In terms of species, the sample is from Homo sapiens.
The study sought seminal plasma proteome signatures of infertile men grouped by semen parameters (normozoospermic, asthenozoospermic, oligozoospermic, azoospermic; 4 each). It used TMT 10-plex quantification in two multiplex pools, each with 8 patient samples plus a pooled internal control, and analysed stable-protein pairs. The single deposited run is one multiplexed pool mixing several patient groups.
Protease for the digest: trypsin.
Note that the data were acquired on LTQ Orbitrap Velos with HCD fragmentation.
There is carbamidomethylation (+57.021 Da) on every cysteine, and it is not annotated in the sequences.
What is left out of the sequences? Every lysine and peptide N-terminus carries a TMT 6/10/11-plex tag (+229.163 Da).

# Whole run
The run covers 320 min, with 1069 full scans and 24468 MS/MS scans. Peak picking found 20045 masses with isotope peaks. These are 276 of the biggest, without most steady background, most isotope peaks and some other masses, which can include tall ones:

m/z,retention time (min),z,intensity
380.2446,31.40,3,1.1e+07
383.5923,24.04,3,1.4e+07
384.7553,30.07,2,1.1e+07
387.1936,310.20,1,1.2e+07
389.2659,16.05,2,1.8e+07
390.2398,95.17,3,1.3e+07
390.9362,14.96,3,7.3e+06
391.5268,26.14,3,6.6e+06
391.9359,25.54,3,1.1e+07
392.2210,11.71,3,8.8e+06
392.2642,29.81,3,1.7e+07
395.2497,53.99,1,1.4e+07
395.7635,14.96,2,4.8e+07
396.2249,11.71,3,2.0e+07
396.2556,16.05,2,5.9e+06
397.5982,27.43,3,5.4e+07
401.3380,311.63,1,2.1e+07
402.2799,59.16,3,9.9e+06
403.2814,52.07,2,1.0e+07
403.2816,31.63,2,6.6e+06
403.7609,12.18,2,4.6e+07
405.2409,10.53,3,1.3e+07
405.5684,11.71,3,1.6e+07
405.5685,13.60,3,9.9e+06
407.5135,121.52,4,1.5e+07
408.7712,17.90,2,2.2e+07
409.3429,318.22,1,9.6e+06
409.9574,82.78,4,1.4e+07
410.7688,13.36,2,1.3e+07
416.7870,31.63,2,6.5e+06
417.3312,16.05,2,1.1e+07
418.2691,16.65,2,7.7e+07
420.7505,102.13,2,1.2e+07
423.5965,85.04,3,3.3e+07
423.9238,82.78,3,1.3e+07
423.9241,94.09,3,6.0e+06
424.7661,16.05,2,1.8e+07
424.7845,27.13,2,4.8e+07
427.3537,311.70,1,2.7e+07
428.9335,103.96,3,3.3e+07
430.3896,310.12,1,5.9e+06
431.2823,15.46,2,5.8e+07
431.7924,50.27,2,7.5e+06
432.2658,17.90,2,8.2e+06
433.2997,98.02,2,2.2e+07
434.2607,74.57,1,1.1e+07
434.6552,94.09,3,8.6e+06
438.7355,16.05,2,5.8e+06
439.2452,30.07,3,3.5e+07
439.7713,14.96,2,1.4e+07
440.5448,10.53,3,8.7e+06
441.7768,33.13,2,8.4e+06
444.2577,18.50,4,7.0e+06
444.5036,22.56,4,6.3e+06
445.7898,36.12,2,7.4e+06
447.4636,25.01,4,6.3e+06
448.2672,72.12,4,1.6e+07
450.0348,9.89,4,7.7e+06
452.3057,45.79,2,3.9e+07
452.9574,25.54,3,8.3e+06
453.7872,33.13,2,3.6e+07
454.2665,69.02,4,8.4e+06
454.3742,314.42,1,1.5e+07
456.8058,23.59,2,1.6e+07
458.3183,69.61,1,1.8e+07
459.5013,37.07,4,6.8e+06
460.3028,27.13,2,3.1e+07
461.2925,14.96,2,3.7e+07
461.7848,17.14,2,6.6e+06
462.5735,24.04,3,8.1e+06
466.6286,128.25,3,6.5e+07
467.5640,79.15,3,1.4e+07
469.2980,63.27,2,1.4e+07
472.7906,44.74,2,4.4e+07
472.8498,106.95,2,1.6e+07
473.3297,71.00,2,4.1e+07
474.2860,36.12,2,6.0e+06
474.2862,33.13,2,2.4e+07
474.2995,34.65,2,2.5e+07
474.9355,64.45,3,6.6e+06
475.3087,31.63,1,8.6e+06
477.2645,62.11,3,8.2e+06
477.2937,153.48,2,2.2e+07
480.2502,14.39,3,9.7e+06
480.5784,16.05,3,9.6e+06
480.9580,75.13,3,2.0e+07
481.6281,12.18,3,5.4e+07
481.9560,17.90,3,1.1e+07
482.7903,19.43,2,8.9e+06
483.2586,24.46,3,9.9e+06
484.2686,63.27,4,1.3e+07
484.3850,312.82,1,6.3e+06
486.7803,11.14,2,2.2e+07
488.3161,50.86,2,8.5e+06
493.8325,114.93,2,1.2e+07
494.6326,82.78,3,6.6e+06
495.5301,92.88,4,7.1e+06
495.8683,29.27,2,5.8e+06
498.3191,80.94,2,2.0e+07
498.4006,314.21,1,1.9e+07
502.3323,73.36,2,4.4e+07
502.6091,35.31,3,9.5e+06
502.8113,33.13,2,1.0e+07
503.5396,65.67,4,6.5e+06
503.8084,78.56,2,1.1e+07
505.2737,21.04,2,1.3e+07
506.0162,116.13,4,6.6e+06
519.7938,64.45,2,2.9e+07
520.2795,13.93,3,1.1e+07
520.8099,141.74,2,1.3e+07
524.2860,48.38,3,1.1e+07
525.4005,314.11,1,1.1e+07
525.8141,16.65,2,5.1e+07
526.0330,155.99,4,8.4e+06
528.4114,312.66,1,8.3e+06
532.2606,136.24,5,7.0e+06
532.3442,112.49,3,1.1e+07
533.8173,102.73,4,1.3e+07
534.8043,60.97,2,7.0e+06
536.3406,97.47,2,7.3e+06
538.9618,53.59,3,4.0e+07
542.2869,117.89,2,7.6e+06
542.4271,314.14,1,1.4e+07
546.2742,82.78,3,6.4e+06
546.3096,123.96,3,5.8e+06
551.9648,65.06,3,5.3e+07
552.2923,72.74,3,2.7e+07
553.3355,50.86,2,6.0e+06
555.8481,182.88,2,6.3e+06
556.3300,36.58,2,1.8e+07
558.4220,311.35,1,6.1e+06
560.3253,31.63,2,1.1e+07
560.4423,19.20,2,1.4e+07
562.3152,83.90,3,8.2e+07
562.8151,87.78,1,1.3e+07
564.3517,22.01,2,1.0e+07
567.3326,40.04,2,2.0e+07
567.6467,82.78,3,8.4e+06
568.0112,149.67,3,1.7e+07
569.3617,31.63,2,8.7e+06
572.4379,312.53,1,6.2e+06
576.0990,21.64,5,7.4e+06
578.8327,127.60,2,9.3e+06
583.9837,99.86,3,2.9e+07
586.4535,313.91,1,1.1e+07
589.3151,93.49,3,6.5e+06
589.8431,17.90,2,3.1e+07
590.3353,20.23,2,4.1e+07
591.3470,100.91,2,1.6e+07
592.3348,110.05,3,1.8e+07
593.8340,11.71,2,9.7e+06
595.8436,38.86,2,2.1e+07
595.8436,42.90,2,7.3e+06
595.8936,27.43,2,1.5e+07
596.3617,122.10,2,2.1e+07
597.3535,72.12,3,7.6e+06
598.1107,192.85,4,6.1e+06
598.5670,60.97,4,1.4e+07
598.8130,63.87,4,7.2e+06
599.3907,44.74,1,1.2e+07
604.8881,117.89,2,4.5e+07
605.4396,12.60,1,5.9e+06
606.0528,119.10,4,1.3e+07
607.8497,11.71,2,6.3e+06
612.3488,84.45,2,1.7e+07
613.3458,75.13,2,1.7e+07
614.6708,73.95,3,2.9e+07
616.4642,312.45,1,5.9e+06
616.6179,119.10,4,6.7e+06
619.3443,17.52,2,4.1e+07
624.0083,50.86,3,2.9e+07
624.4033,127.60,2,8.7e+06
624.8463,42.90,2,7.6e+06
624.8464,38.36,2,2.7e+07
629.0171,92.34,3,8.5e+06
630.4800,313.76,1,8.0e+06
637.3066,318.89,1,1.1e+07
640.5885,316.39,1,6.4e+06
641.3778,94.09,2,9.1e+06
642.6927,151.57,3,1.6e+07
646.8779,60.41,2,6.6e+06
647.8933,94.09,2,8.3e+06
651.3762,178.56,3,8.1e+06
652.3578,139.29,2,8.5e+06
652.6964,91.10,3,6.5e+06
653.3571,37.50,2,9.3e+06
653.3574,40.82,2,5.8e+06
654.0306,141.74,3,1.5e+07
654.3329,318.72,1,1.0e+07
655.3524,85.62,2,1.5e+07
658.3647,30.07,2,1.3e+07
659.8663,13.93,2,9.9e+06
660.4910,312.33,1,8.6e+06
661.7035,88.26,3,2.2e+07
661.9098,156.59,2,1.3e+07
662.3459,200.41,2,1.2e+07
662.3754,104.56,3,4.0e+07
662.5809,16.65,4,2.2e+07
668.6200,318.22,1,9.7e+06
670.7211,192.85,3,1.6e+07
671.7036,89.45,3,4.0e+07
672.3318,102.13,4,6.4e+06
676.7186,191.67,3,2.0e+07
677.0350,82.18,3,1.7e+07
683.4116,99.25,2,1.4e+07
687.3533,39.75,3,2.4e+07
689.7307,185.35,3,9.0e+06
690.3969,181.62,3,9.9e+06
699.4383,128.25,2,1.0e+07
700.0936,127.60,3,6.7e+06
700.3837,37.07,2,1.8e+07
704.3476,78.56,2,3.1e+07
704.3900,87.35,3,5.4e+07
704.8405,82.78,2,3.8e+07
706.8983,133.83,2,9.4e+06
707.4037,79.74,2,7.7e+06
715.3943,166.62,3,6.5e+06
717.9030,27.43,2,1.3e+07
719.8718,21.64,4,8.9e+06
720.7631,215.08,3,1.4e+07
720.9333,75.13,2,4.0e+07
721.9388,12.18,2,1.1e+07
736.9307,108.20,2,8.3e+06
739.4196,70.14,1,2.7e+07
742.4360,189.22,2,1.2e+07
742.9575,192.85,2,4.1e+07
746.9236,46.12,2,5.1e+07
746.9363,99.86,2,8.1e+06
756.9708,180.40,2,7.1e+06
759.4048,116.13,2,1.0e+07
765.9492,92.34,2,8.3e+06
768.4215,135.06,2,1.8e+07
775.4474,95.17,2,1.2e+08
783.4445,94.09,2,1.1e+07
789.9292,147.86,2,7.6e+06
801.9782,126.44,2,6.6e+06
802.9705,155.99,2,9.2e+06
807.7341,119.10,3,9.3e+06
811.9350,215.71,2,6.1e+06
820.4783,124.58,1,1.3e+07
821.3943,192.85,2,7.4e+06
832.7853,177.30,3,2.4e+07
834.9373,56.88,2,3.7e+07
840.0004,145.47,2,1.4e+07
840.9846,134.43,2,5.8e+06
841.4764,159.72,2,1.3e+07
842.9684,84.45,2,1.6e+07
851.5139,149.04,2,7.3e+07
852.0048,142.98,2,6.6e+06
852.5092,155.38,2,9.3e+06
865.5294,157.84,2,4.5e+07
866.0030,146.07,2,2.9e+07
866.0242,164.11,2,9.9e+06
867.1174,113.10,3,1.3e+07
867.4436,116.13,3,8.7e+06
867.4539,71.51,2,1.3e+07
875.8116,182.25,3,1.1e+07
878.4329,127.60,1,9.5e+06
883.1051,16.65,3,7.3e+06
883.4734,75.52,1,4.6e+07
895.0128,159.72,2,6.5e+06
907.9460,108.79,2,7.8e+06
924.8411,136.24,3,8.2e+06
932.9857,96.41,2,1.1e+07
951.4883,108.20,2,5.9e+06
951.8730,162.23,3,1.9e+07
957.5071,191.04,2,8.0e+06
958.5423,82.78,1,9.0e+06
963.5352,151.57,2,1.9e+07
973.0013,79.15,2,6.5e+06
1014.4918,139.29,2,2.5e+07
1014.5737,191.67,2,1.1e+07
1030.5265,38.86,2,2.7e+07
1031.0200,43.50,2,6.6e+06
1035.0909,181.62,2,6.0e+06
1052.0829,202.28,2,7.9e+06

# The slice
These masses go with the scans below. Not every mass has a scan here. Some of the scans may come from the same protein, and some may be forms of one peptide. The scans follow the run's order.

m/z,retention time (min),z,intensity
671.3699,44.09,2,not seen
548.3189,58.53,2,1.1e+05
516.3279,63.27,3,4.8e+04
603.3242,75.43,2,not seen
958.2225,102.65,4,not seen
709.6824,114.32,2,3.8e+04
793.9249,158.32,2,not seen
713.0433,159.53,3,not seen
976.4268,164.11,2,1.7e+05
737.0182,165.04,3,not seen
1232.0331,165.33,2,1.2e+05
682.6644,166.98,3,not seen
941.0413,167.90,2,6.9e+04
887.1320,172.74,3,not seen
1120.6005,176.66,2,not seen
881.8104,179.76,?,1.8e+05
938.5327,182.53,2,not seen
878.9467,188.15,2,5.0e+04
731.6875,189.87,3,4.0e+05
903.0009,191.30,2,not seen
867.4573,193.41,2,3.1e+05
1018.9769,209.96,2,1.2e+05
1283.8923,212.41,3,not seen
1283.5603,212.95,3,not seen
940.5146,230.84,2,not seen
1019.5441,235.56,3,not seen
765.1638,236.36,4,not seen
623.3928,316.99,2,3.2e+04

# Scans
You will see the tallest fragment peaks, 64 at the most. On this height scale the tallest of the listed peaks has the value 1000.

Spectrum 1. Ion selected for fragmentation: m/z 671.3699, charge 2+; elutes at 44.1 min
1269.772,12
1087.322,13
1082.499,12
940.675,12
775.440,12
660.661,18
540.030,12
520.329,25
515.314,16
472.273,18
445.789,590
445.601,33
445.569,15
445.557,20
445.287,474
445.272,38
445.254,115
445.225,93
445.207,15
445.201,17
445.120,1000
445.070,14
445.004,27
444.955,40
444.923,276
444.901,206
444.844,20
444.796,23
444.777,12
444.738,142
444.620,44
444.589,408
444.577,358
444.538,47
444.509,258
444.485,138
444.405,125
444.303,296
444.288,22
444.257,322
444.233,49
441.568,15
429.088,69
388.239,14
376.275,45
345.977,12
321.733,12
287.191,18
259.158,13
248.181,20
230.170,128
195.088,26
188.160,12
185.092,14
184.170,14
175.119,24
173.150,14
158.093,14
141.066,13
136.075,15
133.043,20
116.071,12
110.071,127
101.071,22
Assigned peaks: no assignments
Putative peptide: no reliable match

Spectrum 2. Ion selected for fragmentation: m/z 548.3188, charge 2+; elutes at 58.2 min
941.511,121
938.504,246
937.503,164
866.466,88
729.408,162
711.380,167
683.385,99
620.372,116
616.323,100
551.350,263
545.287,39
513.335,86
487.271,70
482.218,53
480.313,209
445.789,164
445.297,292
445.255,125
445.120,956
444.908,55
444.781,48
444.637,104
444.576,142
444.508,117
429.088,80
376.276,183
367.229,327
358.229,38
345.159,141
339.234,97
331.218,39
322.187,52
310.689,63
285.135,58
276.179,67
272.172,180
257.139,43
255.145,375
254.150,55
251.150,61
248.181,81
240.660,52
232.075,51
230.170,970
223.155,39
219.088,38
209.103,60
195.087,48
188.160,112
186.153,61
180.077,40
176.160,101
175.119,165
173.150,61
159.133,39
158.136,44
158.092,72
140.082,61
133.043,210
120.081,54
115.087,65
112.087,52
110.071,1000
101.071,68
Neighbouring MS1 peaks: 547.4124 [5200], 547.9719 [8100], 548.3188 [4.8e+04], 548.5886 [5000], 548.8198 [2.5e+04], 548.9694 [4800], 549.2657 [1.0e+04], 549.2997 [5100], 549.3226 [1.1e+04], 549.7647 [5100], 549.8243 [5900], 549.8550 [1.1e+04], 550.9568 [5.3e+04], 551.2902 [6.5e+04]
Assigned peaks:
- imm. H, 110.071
- imm. R-NH3, 112.087
- imm. C(cam), 133.043
- y1-NH3, 158.092
- y1, 175.119
- intact tag, 230.170
- y2-NH3, 255.145
- y2, 272.172
- a1, 339.234
- LAC internal, 345.159
- b1, 367.229
- b2, 480.313
- y4, 545.287
- b3, 551.350
- y5, 616.323
- a4, 683.385
- b4, 711.380
- y6, 729.408
Putative peptide: HLACLPR (confident)
From: Metalloproteinase inhibitor 1 (TIMP1, P01033)

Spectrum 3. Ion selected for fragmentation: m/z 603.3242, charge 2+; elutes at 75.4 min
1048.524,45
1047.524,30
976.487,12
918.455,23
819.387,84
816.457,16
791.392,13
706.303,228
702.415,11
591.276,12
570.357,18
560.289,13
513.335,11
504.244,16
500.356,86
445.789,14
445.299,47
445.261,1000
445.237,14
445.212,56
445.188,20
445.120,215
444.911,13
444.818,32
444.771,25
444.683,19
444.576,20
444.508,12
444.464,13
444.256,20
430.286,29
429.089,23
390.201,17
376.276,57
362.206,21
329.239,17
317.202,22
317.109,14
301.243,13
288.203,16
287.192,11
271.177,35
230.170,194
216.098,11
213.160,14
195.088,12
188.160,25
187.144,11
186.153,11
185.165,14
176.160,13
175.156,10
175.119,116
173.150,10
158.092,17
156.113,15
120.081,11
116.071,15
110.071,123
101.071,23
Assigned peaks:
- y1-NH3, 158.092
- y1, 175.119
- intact tag, 230.170
- y2-NH3, 271.177
- y2, 288.203
- NSD internal, 317.109
- a1, 362.206
- b1, 390.201
- y4, 500.356
- b2, 504.244
- b3, 591.276
- y6, 702.415
- b4, 706.303
- a5, 791.392
- y7, 816.457
- b5, 819.387
- b6, 918.455
Putative peptide: CNSDLVIR (fairly confident)
From: Metalloproteinase inhibitor 1 (TIMP1, P01033) (or a close relative)

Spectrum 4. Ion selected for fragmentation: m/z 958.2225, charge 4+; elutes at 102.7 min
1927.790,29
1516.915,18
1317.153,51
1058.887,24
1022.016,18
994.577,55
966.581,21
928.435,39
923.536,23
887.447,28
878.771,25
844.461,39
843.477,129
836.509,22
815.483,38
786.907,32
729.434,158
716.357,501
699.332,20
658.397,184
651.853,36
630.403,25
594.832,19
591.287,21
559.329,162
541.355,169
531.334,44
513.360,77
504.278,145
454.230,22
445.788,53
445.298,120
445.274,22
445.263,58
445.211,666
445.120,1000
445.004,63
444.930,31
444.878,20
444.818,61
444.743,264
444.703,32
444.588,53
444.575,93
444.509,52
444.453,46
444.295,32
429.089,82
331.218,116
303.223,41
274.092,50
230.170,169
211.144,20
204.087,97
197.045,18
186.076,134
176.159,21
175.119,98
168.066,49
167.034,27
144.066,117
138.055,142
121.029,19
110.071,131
Assigned peaks: no assignments
Putative peptide: not identified

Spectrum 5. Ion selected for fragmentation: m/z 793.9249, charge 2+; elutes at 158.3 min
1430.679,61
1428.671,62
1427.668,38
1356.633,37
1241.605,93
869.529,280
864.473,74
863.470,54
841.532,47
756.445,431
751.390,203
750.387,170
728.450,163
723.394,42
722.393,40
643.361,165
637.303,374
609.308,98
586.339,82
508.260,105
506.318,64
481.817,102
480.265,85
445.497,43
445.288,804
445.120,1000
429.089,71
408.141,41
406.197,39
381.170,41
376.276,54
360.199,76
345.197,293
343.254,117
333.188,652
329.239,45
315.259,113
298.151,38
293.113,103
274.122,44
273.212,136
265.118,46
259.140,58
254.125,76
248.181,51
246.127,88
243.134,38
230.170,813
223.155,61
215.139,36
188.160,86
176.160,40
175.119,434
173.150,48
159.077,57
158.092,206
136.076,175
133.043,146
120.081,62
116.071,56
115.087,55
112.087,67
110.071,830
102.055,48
Assigned peaks: no assignments
Putative peptide: none found

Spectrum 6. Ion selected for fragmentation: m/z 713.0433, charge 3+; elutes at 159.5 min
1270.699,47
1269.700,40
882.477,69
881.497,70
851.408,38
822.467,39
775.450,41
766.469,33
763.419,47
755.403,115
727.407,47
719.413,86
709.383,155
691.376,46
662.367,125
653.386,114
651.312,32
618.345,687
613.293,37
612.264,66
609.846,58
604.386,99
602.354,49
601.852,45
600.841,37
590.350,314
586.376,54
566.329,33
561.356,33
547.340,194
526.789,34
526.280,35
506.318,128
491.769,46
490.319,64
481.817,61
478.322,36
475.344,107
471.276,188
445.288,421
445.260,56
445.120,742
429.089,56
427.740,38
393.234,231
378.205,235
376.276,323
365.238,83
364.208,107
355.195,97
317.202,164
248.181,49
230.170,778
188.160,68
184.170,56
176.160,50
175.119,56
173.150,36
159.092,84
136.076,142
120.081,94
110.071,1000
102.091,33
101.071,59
Assigned peaks:
- imm. Q, 101.071
- imm. H, 110.071
- imm. F, 120.081
- imm. Y, 136.076
- imm. W, 159.092
- intact tag, 230.170
- b1, 317.202
- y1, 376.276
- b5++, 378.205
- b6++, 427.740
- b3, 471.276
- y2, 475.344
- b7++, 491.769
- b8-H2O++, 526.280
- y3-H2O, 586.376
- a4, 590.350
- y3, 604.386
- b4, 618.345
- y4, 719.413
- a5, 727.407
- b5, 755.403
- y5, 882.477
Putative peptide: SPGFHVQSWYDEVK (confident)
From: Cysteine-rich secretory protein LCCL domain-containing 2 (CRISPLD2, Q9H0B8)

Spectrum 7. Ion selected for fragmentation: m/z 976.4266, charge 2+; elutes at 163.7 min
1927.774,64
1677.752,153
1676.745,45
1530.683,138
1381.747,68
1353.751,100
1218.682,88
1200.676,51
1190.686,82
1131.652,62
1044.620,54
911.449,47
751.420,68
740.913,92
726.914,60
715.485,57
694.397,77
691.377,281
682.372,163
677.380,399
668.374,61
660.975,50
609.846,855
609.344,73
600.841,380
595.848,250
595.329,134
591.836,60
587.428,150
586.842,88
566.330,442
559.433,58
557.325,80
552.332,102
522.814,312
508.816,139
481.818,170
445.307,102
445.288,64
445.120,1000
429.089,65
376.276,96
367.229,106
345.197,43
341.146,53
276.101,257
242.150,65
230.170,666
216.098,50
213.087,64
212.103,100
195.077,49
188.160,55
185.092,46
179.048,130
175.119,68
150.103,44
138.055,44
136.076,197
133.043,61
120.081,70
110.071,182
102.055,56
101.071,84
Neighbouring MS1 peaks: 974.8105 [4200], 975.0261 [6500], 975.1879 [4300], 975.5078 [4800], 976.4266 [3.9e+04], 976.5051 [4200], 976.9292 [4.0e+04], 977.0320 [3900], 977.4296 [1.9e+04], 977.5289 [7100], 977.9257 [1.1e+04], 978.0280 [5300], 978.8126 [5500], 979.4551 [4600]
Assigned peaks:
- imm. E, 102.055
- imm. F, 120.081
- imm. C(cam), 133.043
- imm. Y, 136.076
- y1, 179.048
- intact tag, 230.170
- y2, 276.101
- b3, 595.329
- b4, 694.397
- b5, 751.420
- b6, 911.449
- b12, 1676.745
Putative peptide: TYTVGCEECTVFPC (leaning)
From: Metalloproteinase inhibitor 1 (TIMP1, P01033), if the peptide is right

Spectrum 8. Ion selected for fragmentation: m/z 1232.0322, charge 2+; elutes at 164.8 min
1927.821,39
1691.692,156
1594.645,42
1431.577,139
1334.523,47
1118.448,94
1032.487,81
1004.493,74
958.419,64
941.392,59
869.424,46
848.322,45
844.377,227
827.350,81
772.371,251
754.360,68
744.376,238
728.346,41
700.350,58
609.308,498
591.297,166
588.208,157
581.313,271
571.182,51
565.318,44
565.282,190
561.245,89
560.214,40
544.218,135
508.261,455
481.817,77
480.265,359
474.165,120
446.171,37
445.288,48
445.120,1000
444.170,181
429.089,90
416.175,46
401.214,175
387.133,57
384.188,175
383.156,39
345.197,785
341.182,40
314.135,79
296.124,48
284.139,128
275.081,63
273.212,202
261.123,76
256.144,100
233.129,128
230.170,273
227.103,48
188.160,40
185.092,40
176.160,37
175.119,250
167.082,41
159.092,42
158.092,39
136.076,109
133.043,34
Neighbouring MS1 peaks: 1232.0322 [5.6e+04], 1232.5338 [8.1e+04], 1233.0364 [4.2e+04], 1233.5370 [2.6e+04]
Assigned peaks:
- imm. C(cam), 133.043
- imm. Y, 136.076
- y1-NH3, 158.092
- imm. W, 159.092
- PS-H2O internal, 167.082
- y1, 175.119
- PS internal, 185.092
- PE internal, 227.103
- intact tag, 230.170
- YP-CO internal, 233.129
- PW-CO internal, 256.144
- YP internal, 261.123
- CN internal, 275.081
- PW internal, 284.139
- PSE-H2O internal, 296.124
- PSE internal, 314.135
- b1, 345.197
- y3-NH3, 384.188
- CPE internal, 387.133
- y3, 401.214
- PWC internal, 444.170
- PSEC internal, 474.165
- a2, 480.265
- b2, 508.261
- y4-NH3, 544.218
- y4, 561.245
- a3, 581.313
- PSECN internal, 588.208
- b3-H2O, 591.297
- b3, 609.308
- a4, 744.376
- b4-H2O, 754.360
- b4, 772.371
- y6-NH3, 827.350
- y6, 844.377
- b5, 869.424
- y7-NH3, 941.392
- y7, 958.419
- a6, 1004.493
- b6, 1032.487
- y8, 1118.448
- y10, 1334.523
- y11, 1431.577
- y12, 1594.645
- y13, 1691.692
Putative peptide: DYTYPYPSECNPWCPER (confident)
From: Cysteine-rich secretory protein LCCL domain-containing 2 (CRISPLD2, Q9H0B8)

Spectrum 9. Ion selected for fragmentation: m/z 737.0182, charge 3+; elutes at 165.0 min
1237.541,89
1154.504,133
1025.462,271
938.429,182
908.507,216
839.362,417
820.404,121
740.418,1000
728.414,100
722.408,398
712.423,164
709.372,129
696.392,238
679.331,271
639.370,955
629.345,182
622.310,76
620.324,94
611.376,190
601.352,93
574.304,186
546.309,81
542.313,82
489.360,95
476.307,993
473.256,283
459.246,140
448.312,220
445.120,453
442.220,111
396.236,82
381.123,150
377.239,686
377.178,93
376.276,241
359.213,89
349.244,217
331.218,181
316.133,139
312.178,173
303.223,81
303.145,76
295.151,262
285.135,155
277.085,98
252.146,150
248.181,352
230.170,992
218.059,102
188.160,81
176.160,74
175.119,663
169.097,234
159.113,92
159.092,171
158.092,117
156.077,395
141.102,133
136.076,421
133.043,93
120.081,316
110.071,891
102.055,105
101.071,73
Assigned peaks:
- imm. E, 102.055
- imm. H, 110.071
- imm. F, 120.081
- imm. C(cam), 133.043
- imm. Y, 136.076
- PA-CO internal, 141.102
- y1-NH3, 158.092
- PA internal, 169.097
- y1, 175.119
- CG internal, 218.059
- intact tag, 230.170
- M[Oxidation]E internal, 277.085
- FH internal, 285.135
- y2-NH3, 295.151
- y4-NH3++, 303.145
- y2, 312.178
- PAM[Oxidation] internal, 316.133
- a1, 349.244
- b1, 377.239
- CGY internal, 381.123
- y3-NH3, 442.220
- a2, 448.312
- y3, 459.246
- b2, 476.307
- a3, 611.376
- y4, 622.310
- b3, 639.370
- y5, 679.331
- a4, 712.423
- b4-H2O, 722.408
- b4, 740.418
- y6, 839.362
- b6, 908.507
- y7, 938.429
- y8, 1025.462
- y9, 1154.504
- y10-CH4SO, 1237.541
Putative peptide: FVYTPAM[Oxidation]ESVCGYFHR (confident)
From: Metalloproteinase inhibitor 1 (TIMP1, P01033)

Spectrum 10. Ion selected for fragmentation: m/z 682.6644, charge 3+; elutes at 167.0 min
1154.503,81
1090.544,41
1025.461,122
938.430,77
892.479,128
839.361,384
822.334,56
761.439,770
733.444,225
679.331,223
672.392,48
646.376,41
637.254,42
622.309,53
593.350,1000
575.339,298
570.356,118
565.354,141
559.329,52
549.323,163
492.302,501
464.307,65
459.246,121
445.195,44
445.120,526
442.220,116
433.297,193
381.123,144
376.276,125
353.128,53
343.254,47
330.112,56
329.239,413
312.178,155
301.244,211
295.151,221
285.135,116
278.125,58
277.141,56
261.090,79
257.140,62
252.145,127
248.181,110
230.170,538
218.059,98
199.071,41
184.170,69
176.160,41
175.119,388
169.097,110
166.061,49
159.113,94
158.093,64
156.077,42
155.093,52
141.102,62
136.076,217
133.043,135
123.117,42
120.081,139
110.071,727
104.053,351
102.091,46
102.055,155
Compared with scan 9, the neutral mass is about 163.06 Da lighter. Shared peaks include scan 9's y2, y3, y4, y5, y6, y7, y8 and y9.
Assigned peaks:
- imm. E, 102.055
- imm. M, 104.053
- imm. H, 110.071
- imm. F, 120.081
- imm. C(cam), 133.043
- imm. Y, 136.076
- PA-CO internal, 141.102
- y1-NH3, 158.093
- PA internal, 169.097
- y1, 175.119
- CG internal, 218.059
- intact tag, 230.170
- FH-CO internal, 257.140
- ME internal, 261.090
- FH internal, 285.135
- y2-NH3, 295.151
- a1, 301.244
- y2, 312.178
- b1, 329.239
- CGY internal, 381.123
- y3-NH3, 442.220
- y3, 459.246
- a2, 464.307
- b2, 492.302
- a3, 565.354
- b3-H2O, 575.339
- b3, 593.350
- y4, 622.309
- b4-H2O, 672.392
- y5, 679.331
- a5, 733.444
- b5, 761.439
- y6-NH3, 822.334
- y6, 839.361
- b6, 892.479
- y7, 938.430
- y8, 1025.461
- b8-H2O, 1090.544
- y9, 1154.503
Putative peptide: VYTPAMESVCGYFHR (confident)
From: Metalloproteinase inhibitor 1 (TIMP1, P01033)

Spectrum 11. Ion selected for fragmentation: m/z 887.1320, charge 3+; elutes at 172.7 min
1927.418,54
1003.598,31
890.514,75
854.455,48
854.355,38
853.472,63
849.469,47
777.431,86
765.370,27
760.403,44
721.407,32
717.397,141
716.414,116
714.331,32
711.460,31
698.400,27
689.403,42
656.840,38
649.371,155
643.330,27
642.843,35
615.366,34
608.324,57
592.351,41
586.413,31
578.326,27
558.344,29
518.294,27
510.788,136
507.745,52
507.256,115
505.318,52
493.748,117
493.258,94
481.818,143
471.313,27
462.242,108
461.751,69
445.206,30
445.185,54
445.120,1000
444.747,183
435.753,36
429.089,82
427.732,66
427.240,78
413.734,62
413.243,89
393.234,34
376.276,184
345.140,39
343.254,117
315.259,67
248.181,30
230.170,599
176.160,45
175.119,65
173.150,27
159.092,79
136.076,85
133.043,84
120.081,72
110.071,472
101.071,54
Assigned peaks:
- imm. Q, 101.071
- imm. H, 110.071
- imm. C(cam), 133.043
- imm. W, 159.092
- intact tag, 230.170
- a1, 315.259
- b1, 343.254
- TDQ internal, 345.140
- y1, 376.276
- b6++, 427.240
- b2, 471.313
- y2, 505.318
- b7++, 507.256
- b3, 558.344
- y3, 592.351
- b4, 615.366
- y4, 649.371
- b9++, 656.840
- b5-H2O, 698.400
- b5, 716.414
- y5-NH3, 760.403
- y5, 777.431
- b6, 853.472
- y6, 890.514
- y7, 1003.598
Putative peptide: LQSGTHCLWTDQLLQGSEK (confident)
From: Metalloproteinase inhibitor 1 (TIMP1, P01033)

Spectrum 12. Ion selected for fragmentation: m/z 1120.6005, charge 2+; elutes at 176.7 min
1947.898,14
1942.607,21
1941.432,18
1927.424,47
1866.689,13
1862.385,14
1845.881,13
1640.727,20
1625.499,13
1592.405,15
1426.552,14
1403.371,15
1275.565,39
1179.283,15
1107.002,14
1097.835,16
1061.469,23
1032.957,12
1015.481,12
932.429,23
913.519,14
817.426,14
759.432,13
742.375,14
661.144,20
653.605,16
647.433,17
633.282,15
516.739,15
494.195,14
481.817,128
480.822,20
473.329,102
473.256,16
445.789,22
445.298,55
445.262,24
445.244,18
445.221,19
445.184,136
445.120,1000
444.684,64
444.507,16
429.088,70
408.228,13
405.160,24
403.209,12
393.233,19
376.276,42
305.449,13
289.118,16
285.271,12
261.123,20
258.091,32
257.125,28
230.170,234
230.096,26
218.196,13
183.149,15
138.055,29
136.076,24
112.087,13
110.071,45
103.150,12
Assigned peaks: no assignments
Putative peptide: no confident match

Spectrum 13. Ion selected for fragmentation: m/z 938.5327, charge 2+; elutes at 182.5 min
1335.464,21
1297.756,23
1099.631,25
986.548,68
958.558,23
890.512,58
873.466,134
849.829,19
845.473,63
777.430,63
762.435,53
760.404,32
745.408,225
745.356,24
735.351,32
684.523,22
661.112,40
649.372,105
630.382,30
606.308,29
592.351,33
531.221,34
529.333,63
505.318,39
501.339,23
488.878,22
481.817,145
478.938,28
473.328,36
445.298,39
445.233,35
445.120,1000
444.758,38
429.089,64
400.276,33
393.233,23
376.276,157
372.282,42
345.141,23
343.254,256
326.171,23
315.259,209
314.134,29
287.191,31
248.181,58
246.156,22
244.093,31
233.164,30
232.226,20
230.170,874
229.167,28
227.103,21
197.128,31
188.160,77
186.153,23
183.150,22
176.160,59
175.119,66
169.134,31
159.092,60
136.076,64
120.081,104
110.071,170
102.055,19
Against scan 11, this peptide measures about 783.32 Da lighter. Shared peaks include scan 11's b1, y1, y2, y3, y4, y5 and y6.
Assigned peaks:
- imm. E, 102.055
- imm. W, 159.092
- intact tag, 230.170
- a1, 315.259
- b1, 343.254
- TDQ internal, 345.141
- y1, 376.276
- a2, 501.339
- y2, 505.318
- b2, 529.333
- WTDQ internal, 531.221
- y3, 592.351
- b3, 630.382
- y4, 649.372
- b4, 745.408
- y5-NH3, 760.404
- y5, 777.430
- a5, 845.473
- b5, 873.466
- y6, 890.512
- a6, 958.558
- b6, 986.548
- b7, 1099.631
Putative peptide: LWTDQLLQGSEK (confident)
From: Metalloproteinase inhibitor 1 (TIMP1, P01033)

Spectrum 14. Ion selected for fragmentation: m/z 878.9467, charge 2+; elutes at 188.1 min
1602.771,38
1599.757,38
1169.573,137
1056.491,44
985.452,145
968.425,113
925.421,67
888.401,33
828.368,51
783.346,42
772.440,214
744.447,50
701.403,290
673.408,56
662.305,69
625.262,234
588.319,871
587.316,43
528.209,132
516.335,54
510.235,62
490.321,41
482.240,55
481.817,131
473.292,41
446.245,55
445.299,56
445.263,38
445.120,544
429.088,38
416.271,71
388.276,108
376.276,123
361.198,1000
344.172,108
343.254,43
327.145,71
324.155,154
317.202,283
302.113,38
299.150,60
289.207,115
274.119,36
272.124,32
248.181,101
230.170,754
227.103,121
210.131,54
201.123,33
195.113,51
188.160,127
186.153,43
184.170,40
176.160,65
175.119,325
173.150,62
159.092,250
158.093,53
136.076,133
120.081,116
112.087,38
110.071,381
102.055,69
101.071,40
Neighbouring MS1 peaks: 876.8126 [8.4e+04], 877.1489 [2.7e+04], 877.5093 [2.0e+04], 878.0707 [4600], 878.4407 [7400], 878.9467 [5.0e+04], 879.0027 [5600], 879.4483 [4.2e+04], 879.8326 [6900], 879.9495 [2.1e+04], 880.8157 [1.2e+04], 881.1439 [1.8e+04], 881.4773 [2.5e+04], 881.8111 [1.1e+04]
Assigned peaks:
- imm. E, 102.055
- imm. R-NH3, 112.087
- y1-NH3, 158.093
- imm. W, 159.092
- y1, 175.119
- PP internal, 195.113
- PE internal, 227.103
- intact tag, 230.170
- VGD internal, 272.124
- WD-CO internal, 274.119
- a1, 289.207
- WD internal, 302.113
- b1, 317.202
- PPE internal, 324.155
- y2-NH3, 344.172
- y2, 361.198
- a2, 388.276
- b2, 416.271
- a3, 445.299
- b3, 473.292
- PPEW internal, 510.235
- PEWD internal, 528.209
- b4, 588.319
- PPEWD internal, 625.262
- y4, 662.305
- a5, 673.408
- b5, 701.403
- a6, 744.447
- b6, 772.440
- y6, 888.401
- y7-NH3, 968.425
- y7, 985.452
- y8, 1056.491
- y9, 1169.573
Putative peptide: SVGDLAPPEWDWR (confident)
From: Cathepsin F (CTSF, Q9UBX1)

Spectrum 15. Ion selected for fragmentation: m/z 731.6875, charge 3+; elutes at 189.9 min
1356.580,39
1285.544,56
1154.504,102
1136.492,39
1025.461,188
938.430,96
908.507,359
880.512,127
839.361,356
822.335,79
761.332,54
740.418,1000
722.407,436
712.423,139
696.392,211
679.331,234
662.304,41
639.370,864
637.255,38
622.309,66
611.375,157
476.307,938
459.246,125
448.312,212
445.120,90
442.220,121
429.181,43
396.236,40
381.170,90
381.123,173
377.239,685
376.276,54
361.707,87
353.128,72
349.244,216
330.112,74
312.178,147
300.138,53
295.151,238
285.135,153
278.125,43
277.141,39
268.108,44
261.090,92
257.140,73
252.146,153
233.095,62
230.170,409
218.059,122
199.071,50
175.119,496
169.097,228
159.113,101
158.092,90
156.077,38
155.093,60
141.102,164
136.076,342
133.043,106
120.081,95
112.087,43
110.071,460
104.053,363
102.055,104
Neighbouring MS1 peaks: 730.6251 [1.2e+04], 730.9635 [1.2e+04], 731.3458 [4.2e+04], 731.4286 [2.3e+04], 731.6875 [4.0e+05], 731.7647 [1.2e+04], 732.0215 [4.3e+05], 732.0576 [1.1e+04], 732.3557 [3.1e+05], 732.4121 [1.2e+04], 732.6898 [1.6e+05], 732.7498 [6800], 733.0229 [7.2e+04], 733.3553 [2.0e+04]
Against scan 9, the neutral mass is about 15.99 Da lighter. Recurring here: scan 9's y2, y3, y4, y5, y6, y7, y8 and y9.
Assigned peaks:
- imm. E, 102.055
- imm. M, 104.053
- imm. H, 110.071
- imm. R-NH3, 112.087
- imm. F, 120.081
- imm. C(cam), 133.043
- imm. Y, 136.076
- PA-CO internal, 141.102
- y1-NH3, 158.092
- PA internal, 169.097
- y1, 175.119
- CG internal, 218.059
- intact tag, 230.170
- ME-CO internal, 233.095
- FH-CO internal, 257.140
- ME internal, 261.090
- FH internal, 285.135
- y2-NH3, 295.151
- PAM internal, 300.138
- y2, 312.178
- a1, 349.244
- b1, 377.239
- CGY internal, 381.123
- PAME internal, 429.181
- y3-NH3, 442.220
- a2, 448.312
- y3, 459.246
- b2, 476.307
- a3, 611.375
- y4, 622.309
- b3, 639.370
- y5-NH3, 662.304
- y5, 679.331
- a4, 712.423
- b4-H2O, 722.407
- b4, 740.418
- y6-NH3, 822.335
- y6, 839.361
- a6, 880.512
- b6, 908.507
- y7, 938.430
- y8, 1025.461
- y9-H2O, 1136.492
- y9, 1154.504
- y10, 1285.544
- y11, 1356.580
Putative peptide: FVYTPAMESVCGYFHR (confident)
From: Metalloproteinase inhibitor 1 (TIMP1, P01033)

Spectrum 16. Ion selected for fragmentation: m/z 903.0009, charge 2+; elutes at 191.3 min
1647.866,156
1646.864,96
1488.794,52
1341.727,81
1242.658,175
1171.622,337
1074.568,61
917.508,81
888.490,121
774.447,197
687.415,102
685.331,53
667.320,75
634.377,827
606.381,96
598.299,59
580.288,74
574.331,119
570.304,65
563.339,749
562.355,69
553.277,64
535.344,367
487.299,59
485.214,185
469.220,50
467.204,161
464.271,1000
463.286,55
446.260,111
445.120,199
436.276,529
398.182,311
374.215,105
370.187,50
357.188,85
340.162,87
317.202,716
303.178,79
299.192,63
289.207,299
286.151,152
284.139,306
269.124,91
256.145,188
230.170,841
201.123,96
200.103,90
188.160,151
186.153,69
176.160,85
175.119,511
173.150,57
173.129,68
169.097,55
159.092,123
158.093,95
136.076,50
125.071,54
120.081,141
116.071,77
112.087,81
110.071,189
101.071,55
Assigned peaks:
- imm. Q, 101.071
- imm. R-NH3, 112.087
- imm. F, 120.081
- y1-NH3, 158.093
- imm. W, 159.092
- AP internal, 169.097
- SL-CO internal, 173.129
- y1, 175.119
- AQ internal, 200.103
- SL internal, 201.123
- intact tag, 230.170
- PW-CO internal, 256.145
- PW internal, 284.139
- y2-NH3, 286.151
- a1, 289.207
- y2, 303.178
- b1, 317.202
- y3-NH3, 357.188
- y3, 374.215
- PWN internal, 398.182
- a2, 436.276
- b2-H2O, 446.260
- b2, 464.271
- APWN internal, 469.220
- PWNS internal, 485.214
- y4, 487.299
- a3, 535.344
- b3, 563.339
- y5, 574.331
- PWNSL internal, 598.299
- a4, 606.381
- b4, 634.377
- PWNSLS internal, 685.331
- y6, 687.415
- y7, 774.447
- y8, 888.490
- b6, 917.508
- y9, 1074.568
- y10, 1171.622
- y11, 1242.658
- y12, 1341.727
- y13, 1488.794
Putative peptide: SFVAPWNSLSLAQR (confident)
From: Metalloproteinase inhibitor 1 (TIMP1, P01033)

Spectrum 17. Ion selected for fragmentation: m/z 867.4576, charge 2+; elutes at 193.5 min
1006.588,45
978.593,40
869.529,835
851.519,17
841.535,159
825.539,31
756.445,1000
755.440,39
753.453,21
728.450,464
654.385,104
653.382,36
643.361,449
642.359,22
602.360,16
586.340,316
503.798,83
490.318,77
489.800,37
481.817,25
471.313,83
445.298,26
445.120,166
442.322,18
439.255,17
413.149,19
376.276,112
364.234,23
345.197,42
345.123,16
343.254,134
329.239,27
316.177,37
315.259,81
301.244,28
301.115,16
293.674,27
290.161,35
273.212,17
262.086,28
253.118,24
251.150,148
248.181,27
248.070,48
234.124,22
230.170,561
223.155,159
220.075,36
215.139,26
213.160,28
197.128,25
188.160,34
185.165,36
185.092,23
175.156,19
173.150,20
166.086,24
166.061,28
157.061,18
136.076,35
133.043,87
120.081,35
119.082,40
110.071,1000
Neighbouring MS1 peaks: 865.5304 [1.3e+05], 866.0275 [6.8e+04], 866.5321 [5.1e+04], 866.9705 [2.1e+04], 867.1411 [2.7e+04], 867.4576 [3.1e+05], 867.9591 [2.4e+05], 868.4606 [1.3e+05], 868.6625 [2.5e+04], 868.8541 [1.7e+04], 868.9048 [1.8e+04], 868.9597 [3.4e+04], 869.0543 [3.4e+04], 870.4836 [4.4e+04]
Assigned peaks:
- imm. H, 110.071
- imm. F, 120.081
- imm. C(cam), 133.043
- y1, 166.086
- IT-H2O internal, 197.128
- IT internal, 215.139
- CS-CO internal, 220.075
- LH-CO internal, 223.155
- intact tag, 230.170
- CS internal, 248.070
- LH internal, 251.150
- y2, 253.118
- TC internal, 262.086
- QDG internal, 301.115
- a1, 315.259
- b1, 343.254
- LLH internal, 364.234
- y3, 413.149
- b2, 471.313
- b7++, 503.798
- b3, 586.340
- b4, 643.361
- a5, 728.450
- b5, 756.445
- a6, 841.535
- b6-H2O, 851.519
- b6, 869.529
- a7, 978.593
- b7, 1006.588
Putative peptide: LQDGLLHITTCSF (confident)
From: Metalloproteinase inhibitor 1 (TIMP1, P01033)

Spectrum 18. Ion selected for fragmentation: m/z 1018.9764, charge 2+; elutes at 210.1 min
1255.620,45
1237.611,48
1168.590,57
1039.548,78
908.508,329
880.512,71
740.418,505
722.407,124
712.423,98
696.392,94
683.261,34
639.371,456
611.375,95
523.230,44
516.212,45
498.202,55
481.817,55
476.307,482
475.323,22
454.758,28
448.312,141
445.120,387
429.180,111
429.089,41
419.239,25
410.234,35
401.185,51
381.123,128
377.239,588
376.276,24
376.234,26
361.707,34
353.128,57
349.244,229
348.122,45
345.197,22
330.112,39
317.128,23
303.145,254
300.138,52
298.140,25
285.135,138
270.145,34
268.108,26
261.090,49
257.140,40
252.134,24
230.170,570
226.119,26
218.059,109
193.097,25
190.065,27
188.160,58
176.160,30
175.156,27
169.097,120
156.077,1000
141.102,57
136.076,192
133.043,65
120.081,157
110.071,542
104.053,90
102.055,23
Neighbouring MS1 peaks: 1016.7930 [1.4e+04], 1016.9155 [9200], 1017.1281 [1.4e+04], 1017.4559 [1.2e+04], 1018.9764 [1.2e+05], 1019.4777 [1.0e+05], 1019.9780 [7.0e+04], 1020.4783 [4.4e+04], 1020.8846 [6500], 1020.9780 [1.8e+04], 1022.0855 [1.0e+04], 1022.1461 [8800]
Relative to scan 15, the neutral mass is about 156.10 Da lighter. The peaks in common include scan 15's b1, b2, b3, b4 and b6. Moved by the same mass: that scan's y2 to 156.077 (y1 here), y3 to 303.145 (y2 here), y5 to 523.230 (y4 here), y6 to 683.261 (y5 here).
Assigned peaks:
- imm. E, 102.055
- imm. M, 104.053
- imm. H, 110.071
- imm. F, 120.081
- imm. C(cam), 133.043
- imm. Y, 136.076
- PA-CO internal, 141.102
- y1, 156.077
- PA internal, 169.097
- CG-CO internal, 190.065
- CG internal, 218.059
- intact tag, 230.170
- TPA-H2O internal, 252.134
- ME internal, 261.090
- TPA internal, 270.145
- y2-H2O, 285.135
- PAM internal, 300.138
- y2, 303.145
- VCG internal, 317.128
- MES-H2O internal, 330.112
- MES internal, 348.122
- a1, 349.244
- b1, 377.239
- CGY internal, 381.123
- TPAM internal, 401.185
- PAME internal, 429.180
- a2, 448.312
- b2, 476.307
- PAMES internal, 516.212
- y4, 523.230
- a3, 611.375
- b3, 639.371
- y5, 683.261
- a4, 712.423
- b4-H2O, 722.407
- b4, 740.418
- a6, 880.512
- b6, 908.508
- b7, 1039.548
- b8, 1168.590
- b9-H2O, 1237.611
- b9, 1255.620
Putative peptide: FVYTPAMESVCGYFH (confident)
From: Metalloproteinase inhibitor 1 (TIMP1, P01033)

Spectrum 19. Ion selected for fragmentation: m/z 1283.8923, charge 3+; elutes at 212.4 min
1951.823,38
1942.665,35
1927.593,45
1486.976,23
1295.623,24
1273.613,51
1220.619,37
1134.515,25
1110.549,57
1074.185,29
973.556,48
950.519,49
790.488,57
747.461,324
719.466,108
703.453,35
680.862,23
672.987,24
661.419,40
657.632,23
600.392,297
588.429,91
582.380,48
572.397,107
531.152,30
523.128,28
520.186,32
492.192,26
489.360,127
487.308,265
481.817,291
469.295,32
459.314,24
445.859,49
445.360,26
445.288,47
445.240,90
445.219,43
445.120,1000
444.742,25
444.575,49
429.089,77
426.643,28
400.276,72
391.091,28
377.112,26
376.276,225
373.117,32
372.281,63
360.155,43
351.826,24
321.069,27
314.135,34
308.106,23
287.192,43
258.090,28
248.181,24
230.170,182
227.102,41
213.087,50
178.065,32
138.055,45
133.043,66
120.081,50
Assigned peaks:
- imm. F, 120.081
- imm. C(cam), 133.043
- intact tag, 230.170
- b1, 287.192
- PES internal, 314.135
- PDF internal, 360.155
- a2, 372.281
- CPD internal, 373.117
- y1, 376.276
- ESC internal, 377.112
- CDD internal, 391.091
- b2, 400.276
- a3, 459.314
- b3-H2O, 469.295
- b3, 487.308
- y2, 489.360
- CPDF internal, 520.186
- CCSD internal, 523.128
- a4, 572.397
- b4-H2O, 582.380
- y3, 588.429
- b4, 600.392
- y4, 703.453
- a5, 719.466
- b5, 747.461
- y5, 790.488
- y6, 950.519
- b7, 973.556
- y7, 1110.549
- b9, 1220.619
- y8, 1273.613
Putative peptide: GLSLFPESCPDFCCGTCDDQYCCSDVLK via the M+1 peak (confident)
From: Protein shisa-5 (SHISA5, Q8N114)

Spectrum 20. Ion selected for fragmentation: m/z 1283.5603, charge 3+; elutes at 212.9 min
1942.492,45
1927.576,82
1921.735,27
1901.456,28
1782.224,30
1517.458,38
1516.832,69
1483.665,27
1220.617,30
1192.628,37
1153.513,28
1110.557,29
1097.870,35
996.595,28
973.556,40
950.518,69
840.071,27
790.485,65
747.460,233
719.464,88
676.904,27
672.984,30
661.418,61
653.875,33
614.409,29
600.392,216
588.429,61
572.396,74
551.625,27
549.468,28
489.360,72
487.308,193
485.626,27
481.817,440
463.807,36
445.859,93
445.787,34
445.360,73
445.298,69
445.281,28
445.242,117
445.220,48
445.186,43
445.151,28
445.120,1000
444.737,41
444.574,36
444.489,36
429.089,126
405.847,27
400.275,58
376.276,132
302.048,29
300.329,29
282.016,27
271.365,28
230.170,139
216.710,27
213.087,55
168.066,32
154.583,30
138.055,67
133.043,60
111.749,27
Assigned peaks:
- imm. C(cam), 133.043
- intact tag, 230.170
- y1, 376.276
- b2, 400.275
- SLFP internal, 445.242
- b3, 487.308
- y2, 489.360
- a4, 572.396
- y3, 588.429
- b4, 600.392
- a5, 719.464
- b5, 747.460
- y5, 790.485
- y6, 950.518
- b7, 973.556
- y7, 1110.557
- a9, 1192.628
- b9, 1220.617
Putative peptide: GLSLFPESCPDFCCGTCDDQYCCSDVLK (fairly confident)
From: Protein shisa-5 (SHISA5, Q8N114)

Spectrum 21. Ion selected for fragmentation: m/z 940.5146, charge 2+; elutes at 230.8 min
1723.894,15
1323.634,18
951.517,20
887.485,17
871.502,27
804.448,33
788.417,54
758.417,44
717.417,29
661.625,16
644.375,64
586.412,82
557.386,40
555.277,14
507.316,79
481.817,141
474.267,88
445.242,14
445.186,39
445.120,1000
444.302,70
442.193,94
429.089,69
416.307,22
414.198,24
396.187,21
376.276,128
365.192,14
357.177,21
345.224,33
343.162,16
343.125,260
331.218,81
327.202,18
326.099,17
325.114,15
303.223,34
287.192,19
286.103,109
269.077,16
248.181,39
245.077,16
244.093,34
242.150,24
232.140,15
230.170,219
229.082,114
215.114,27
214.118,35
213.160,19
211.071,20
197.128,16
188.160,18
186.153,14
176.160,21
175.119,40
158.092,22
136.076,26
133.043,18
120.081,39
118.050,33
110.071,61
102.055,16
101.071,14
Assigned peaks:
- imm. Q, 101.071
- imm. E, 102.055
- imm. F, 120.081
- imm. C(cam), 133.043
- y1-NH3, 158.092
- y1, 175.119
- y2-NH3, 215.114
- intact tag, 230.170
- y2, 232.140
- a1, 303.223
- b1, 331.218
- y3, 345.224
- a2, 416.307
- b2, 444.302
- y4, 474.267
- b3, 557.386
- b4, 717.417
- b5, 804.448
- b6, 951.517
- y11, 1323.634
Putative peptide: TLLCSFQVLDELGR (confident)
From: Cathepsin F (CTSF, Q9UBX1)

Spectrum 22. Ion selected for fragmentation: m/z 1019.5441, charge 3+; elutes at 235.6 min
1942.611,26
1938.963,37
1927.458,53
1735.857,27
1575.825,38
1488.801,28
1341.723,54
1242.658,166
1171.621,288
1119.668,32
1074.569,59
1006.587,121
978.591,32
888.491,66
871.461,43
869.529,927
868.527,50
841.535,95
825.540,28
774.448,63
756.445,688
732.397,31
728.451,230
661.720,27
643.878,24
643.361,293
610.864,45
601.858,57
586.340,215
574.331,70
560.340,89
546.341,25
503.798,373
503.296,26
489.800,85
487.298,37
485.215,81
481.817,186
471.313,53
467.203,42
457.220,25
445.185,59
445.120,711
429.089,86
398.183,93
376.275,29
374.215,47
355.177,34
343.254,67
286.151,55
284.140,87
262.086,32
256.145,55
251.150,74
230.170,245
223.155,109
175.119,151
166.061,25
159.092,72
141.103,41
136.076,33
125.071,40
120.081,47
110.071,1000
Compared with scan 16, the neutral mass is about 1251.62 Da heavier. Recurring here: that scan's y5, y7, y8, y9, y10, y11, y12 and y13.
Assigned peaks:
- imm. H, 110.071
- imm. F, 120.081
- imm. W, 159.092
- y1, 175.119
- LH-CO internal, 223.155
- intact tag, 230.170
- LH internal, 251.150
- PW-CO internal, 256.145
- TC internal, 262.086
- PW internal, 284.140
- y2-NH3, 286.151
- b1, 343.254
- APW internal, 355.177
- y3, 374.215
- PWN internal, 398.183
- b2, 471.313
- PWNS internal, 485.215
- y4, 487.298
- b7++, 503.798
- b8++, 560.340
- y5, 574.331
- b3, 586.340
- b9-H2O++, 601.858
- b9++, 610.864
- b4, 643.361
- a5, 728.451
- b11-H2O++, 732.397
- b5, 756.445
- y7, 774.448
- a6, 841.535
- b6, 869.529
- y8-NH3, 871.461
- y8, 888.491
- a7, 978.591
- b7, 1006.587
- y9, 1074.569
- b8, 1119.668
- y10, 1171.621
- y11, 1242.658
- y12, 1341.723
- y13, 1488.801
- y14, 1575.825
- y15, 1735.857
Putative peptide: LQDGLLHITTCSFVAPWNSLSLAQR (confident)
From: Metalloproteinase inhibitor 1 (TIMP1, P01033)

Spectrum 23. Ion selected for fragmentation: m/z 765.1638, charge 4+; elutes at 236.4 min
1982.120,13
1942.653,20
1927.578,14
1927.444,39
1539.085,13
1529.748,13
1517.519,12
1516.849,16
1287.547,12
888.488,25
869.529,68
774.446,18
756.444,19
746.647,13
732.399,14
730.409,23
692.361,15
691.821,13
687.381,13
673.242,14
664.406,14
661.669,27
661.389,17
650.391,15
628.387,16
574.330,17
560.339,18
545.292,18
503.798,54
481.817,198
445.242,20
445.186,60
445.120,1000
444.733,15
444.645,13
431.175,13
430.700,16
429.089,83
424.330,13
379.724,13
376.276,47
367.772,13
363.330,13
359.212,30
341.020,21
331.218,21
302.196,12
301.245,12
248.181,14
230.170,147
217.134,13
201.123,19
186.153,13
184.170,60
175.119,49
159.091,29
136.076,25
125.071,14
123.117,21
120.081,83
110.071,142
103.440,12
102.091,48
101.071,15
Assigned peaks:
- imm. Q, 101.071
- imm. H, 110.071
- imm. F, 120.081
- imm. W, 159.091
- y1, 175.119
- intact tag, 230.170
- b7++, 503.798
- b8++, 560.339
- y5, 574.330
- b10++, 661.389
- b11-H2O++, 732.399
- b5, 756.444
- y7, 774.446
- b6, 869.529
- y8, 888.488
Putative peptide: LQDGLLHITTCSFVAPWNSLSLAQR via the M+1 peak (fairly confident)
From: Metalloproteinase inhibitor 1 (TIMP1, P01033)

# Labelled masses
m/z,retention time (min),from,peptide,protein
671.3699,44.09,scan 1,no label,-
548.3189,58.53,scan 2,HLACLPR,TIMP1
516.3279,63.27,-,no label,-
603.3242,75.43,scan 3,CNSDLVIR,TIMP1 (or a close relative)
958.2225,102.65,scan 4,no label,-
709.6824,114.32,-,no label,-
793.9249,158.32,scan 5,no label,-
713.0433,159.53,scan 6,SPGFHVQSWYDEVK,CRISPLD2
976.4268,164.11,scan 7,TYTVGCEECTVFPC (uncertain),"TIMP1, if the peptide is right"
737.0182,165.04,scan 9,FVYTPAM[Oxidation]ESVCGYFHR,TIMP1
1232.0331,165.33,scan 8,DYTYPYPSECNPWCPER,CRISPLD2
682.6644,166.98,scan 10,VYTPAMESVCGYFHR,TIMP1
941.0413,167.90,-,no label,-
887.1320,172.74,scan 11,LQSGTHCLWTDQLLQGSEK,TIMP1
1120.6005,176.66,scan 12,no label,-
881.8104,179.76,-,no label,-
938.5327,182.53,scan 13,LWTDQLLQGSEK,TIMP1
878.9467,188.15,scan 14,SVGDLAPPEWDWR,CTSF
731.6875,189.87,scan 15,FVYTPAMESVCGYFHR,TIMP1
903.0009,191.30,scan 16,SFVAPWNSLSLAQR,TIMP1
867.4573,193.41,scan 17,LQDGLLHITTCSF,TIMP1
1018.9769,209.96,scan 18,FVYTPAMESVCGYFH,TIMP1
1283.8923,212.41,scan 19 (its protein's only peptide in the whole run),GLSLFPESCPDFCCGTCDDQYCCSDVLK via the M+1 peak,SHISA5 (rests on one peptide)
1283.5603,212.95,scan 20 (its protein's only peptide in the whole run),GLSLFPESCPDFCCGTCDDQYCCSDVLK,SHISA5 (rests on one peptide)
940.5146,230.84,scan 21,TLLCSFQVLDELGR,CTSF
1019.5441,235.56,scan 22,LQDGLLHITTCSFVAPWNSLSLAQR,TIMP1
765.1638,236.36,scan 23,LQDGLLHITTCSFVAPWNSLSLAQR via the M+1 peak,TIMP1
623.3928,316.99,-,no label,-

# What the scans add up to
- Scans 2, 3, 9, 10, 11, 13, 15, 16, 17, 18, 22 and 23: 10 peptides of Metalloproteinase inhibitor 1 (TIMP1, P01033). These scans cover residues 36-43, 83-98, 112-136, 162-180 and 186-192 of its 207 residues. 1 of the peptides could also come from a close relative. Scan 7 may belong here too.
- Scans 6 and 8: 2 peptides of Cysteine-rich secretory protein LCCL domain-containing 2 (CRISPLD2, Q9H0B8). These scans cover residues 123-153 of its 497 residues.
- Scans 14 and 21: 2 peptides of Cathepsin F (CTSF, Q9UBX1). These scans cover residues 103-116 and 266-278 of its 484 residues.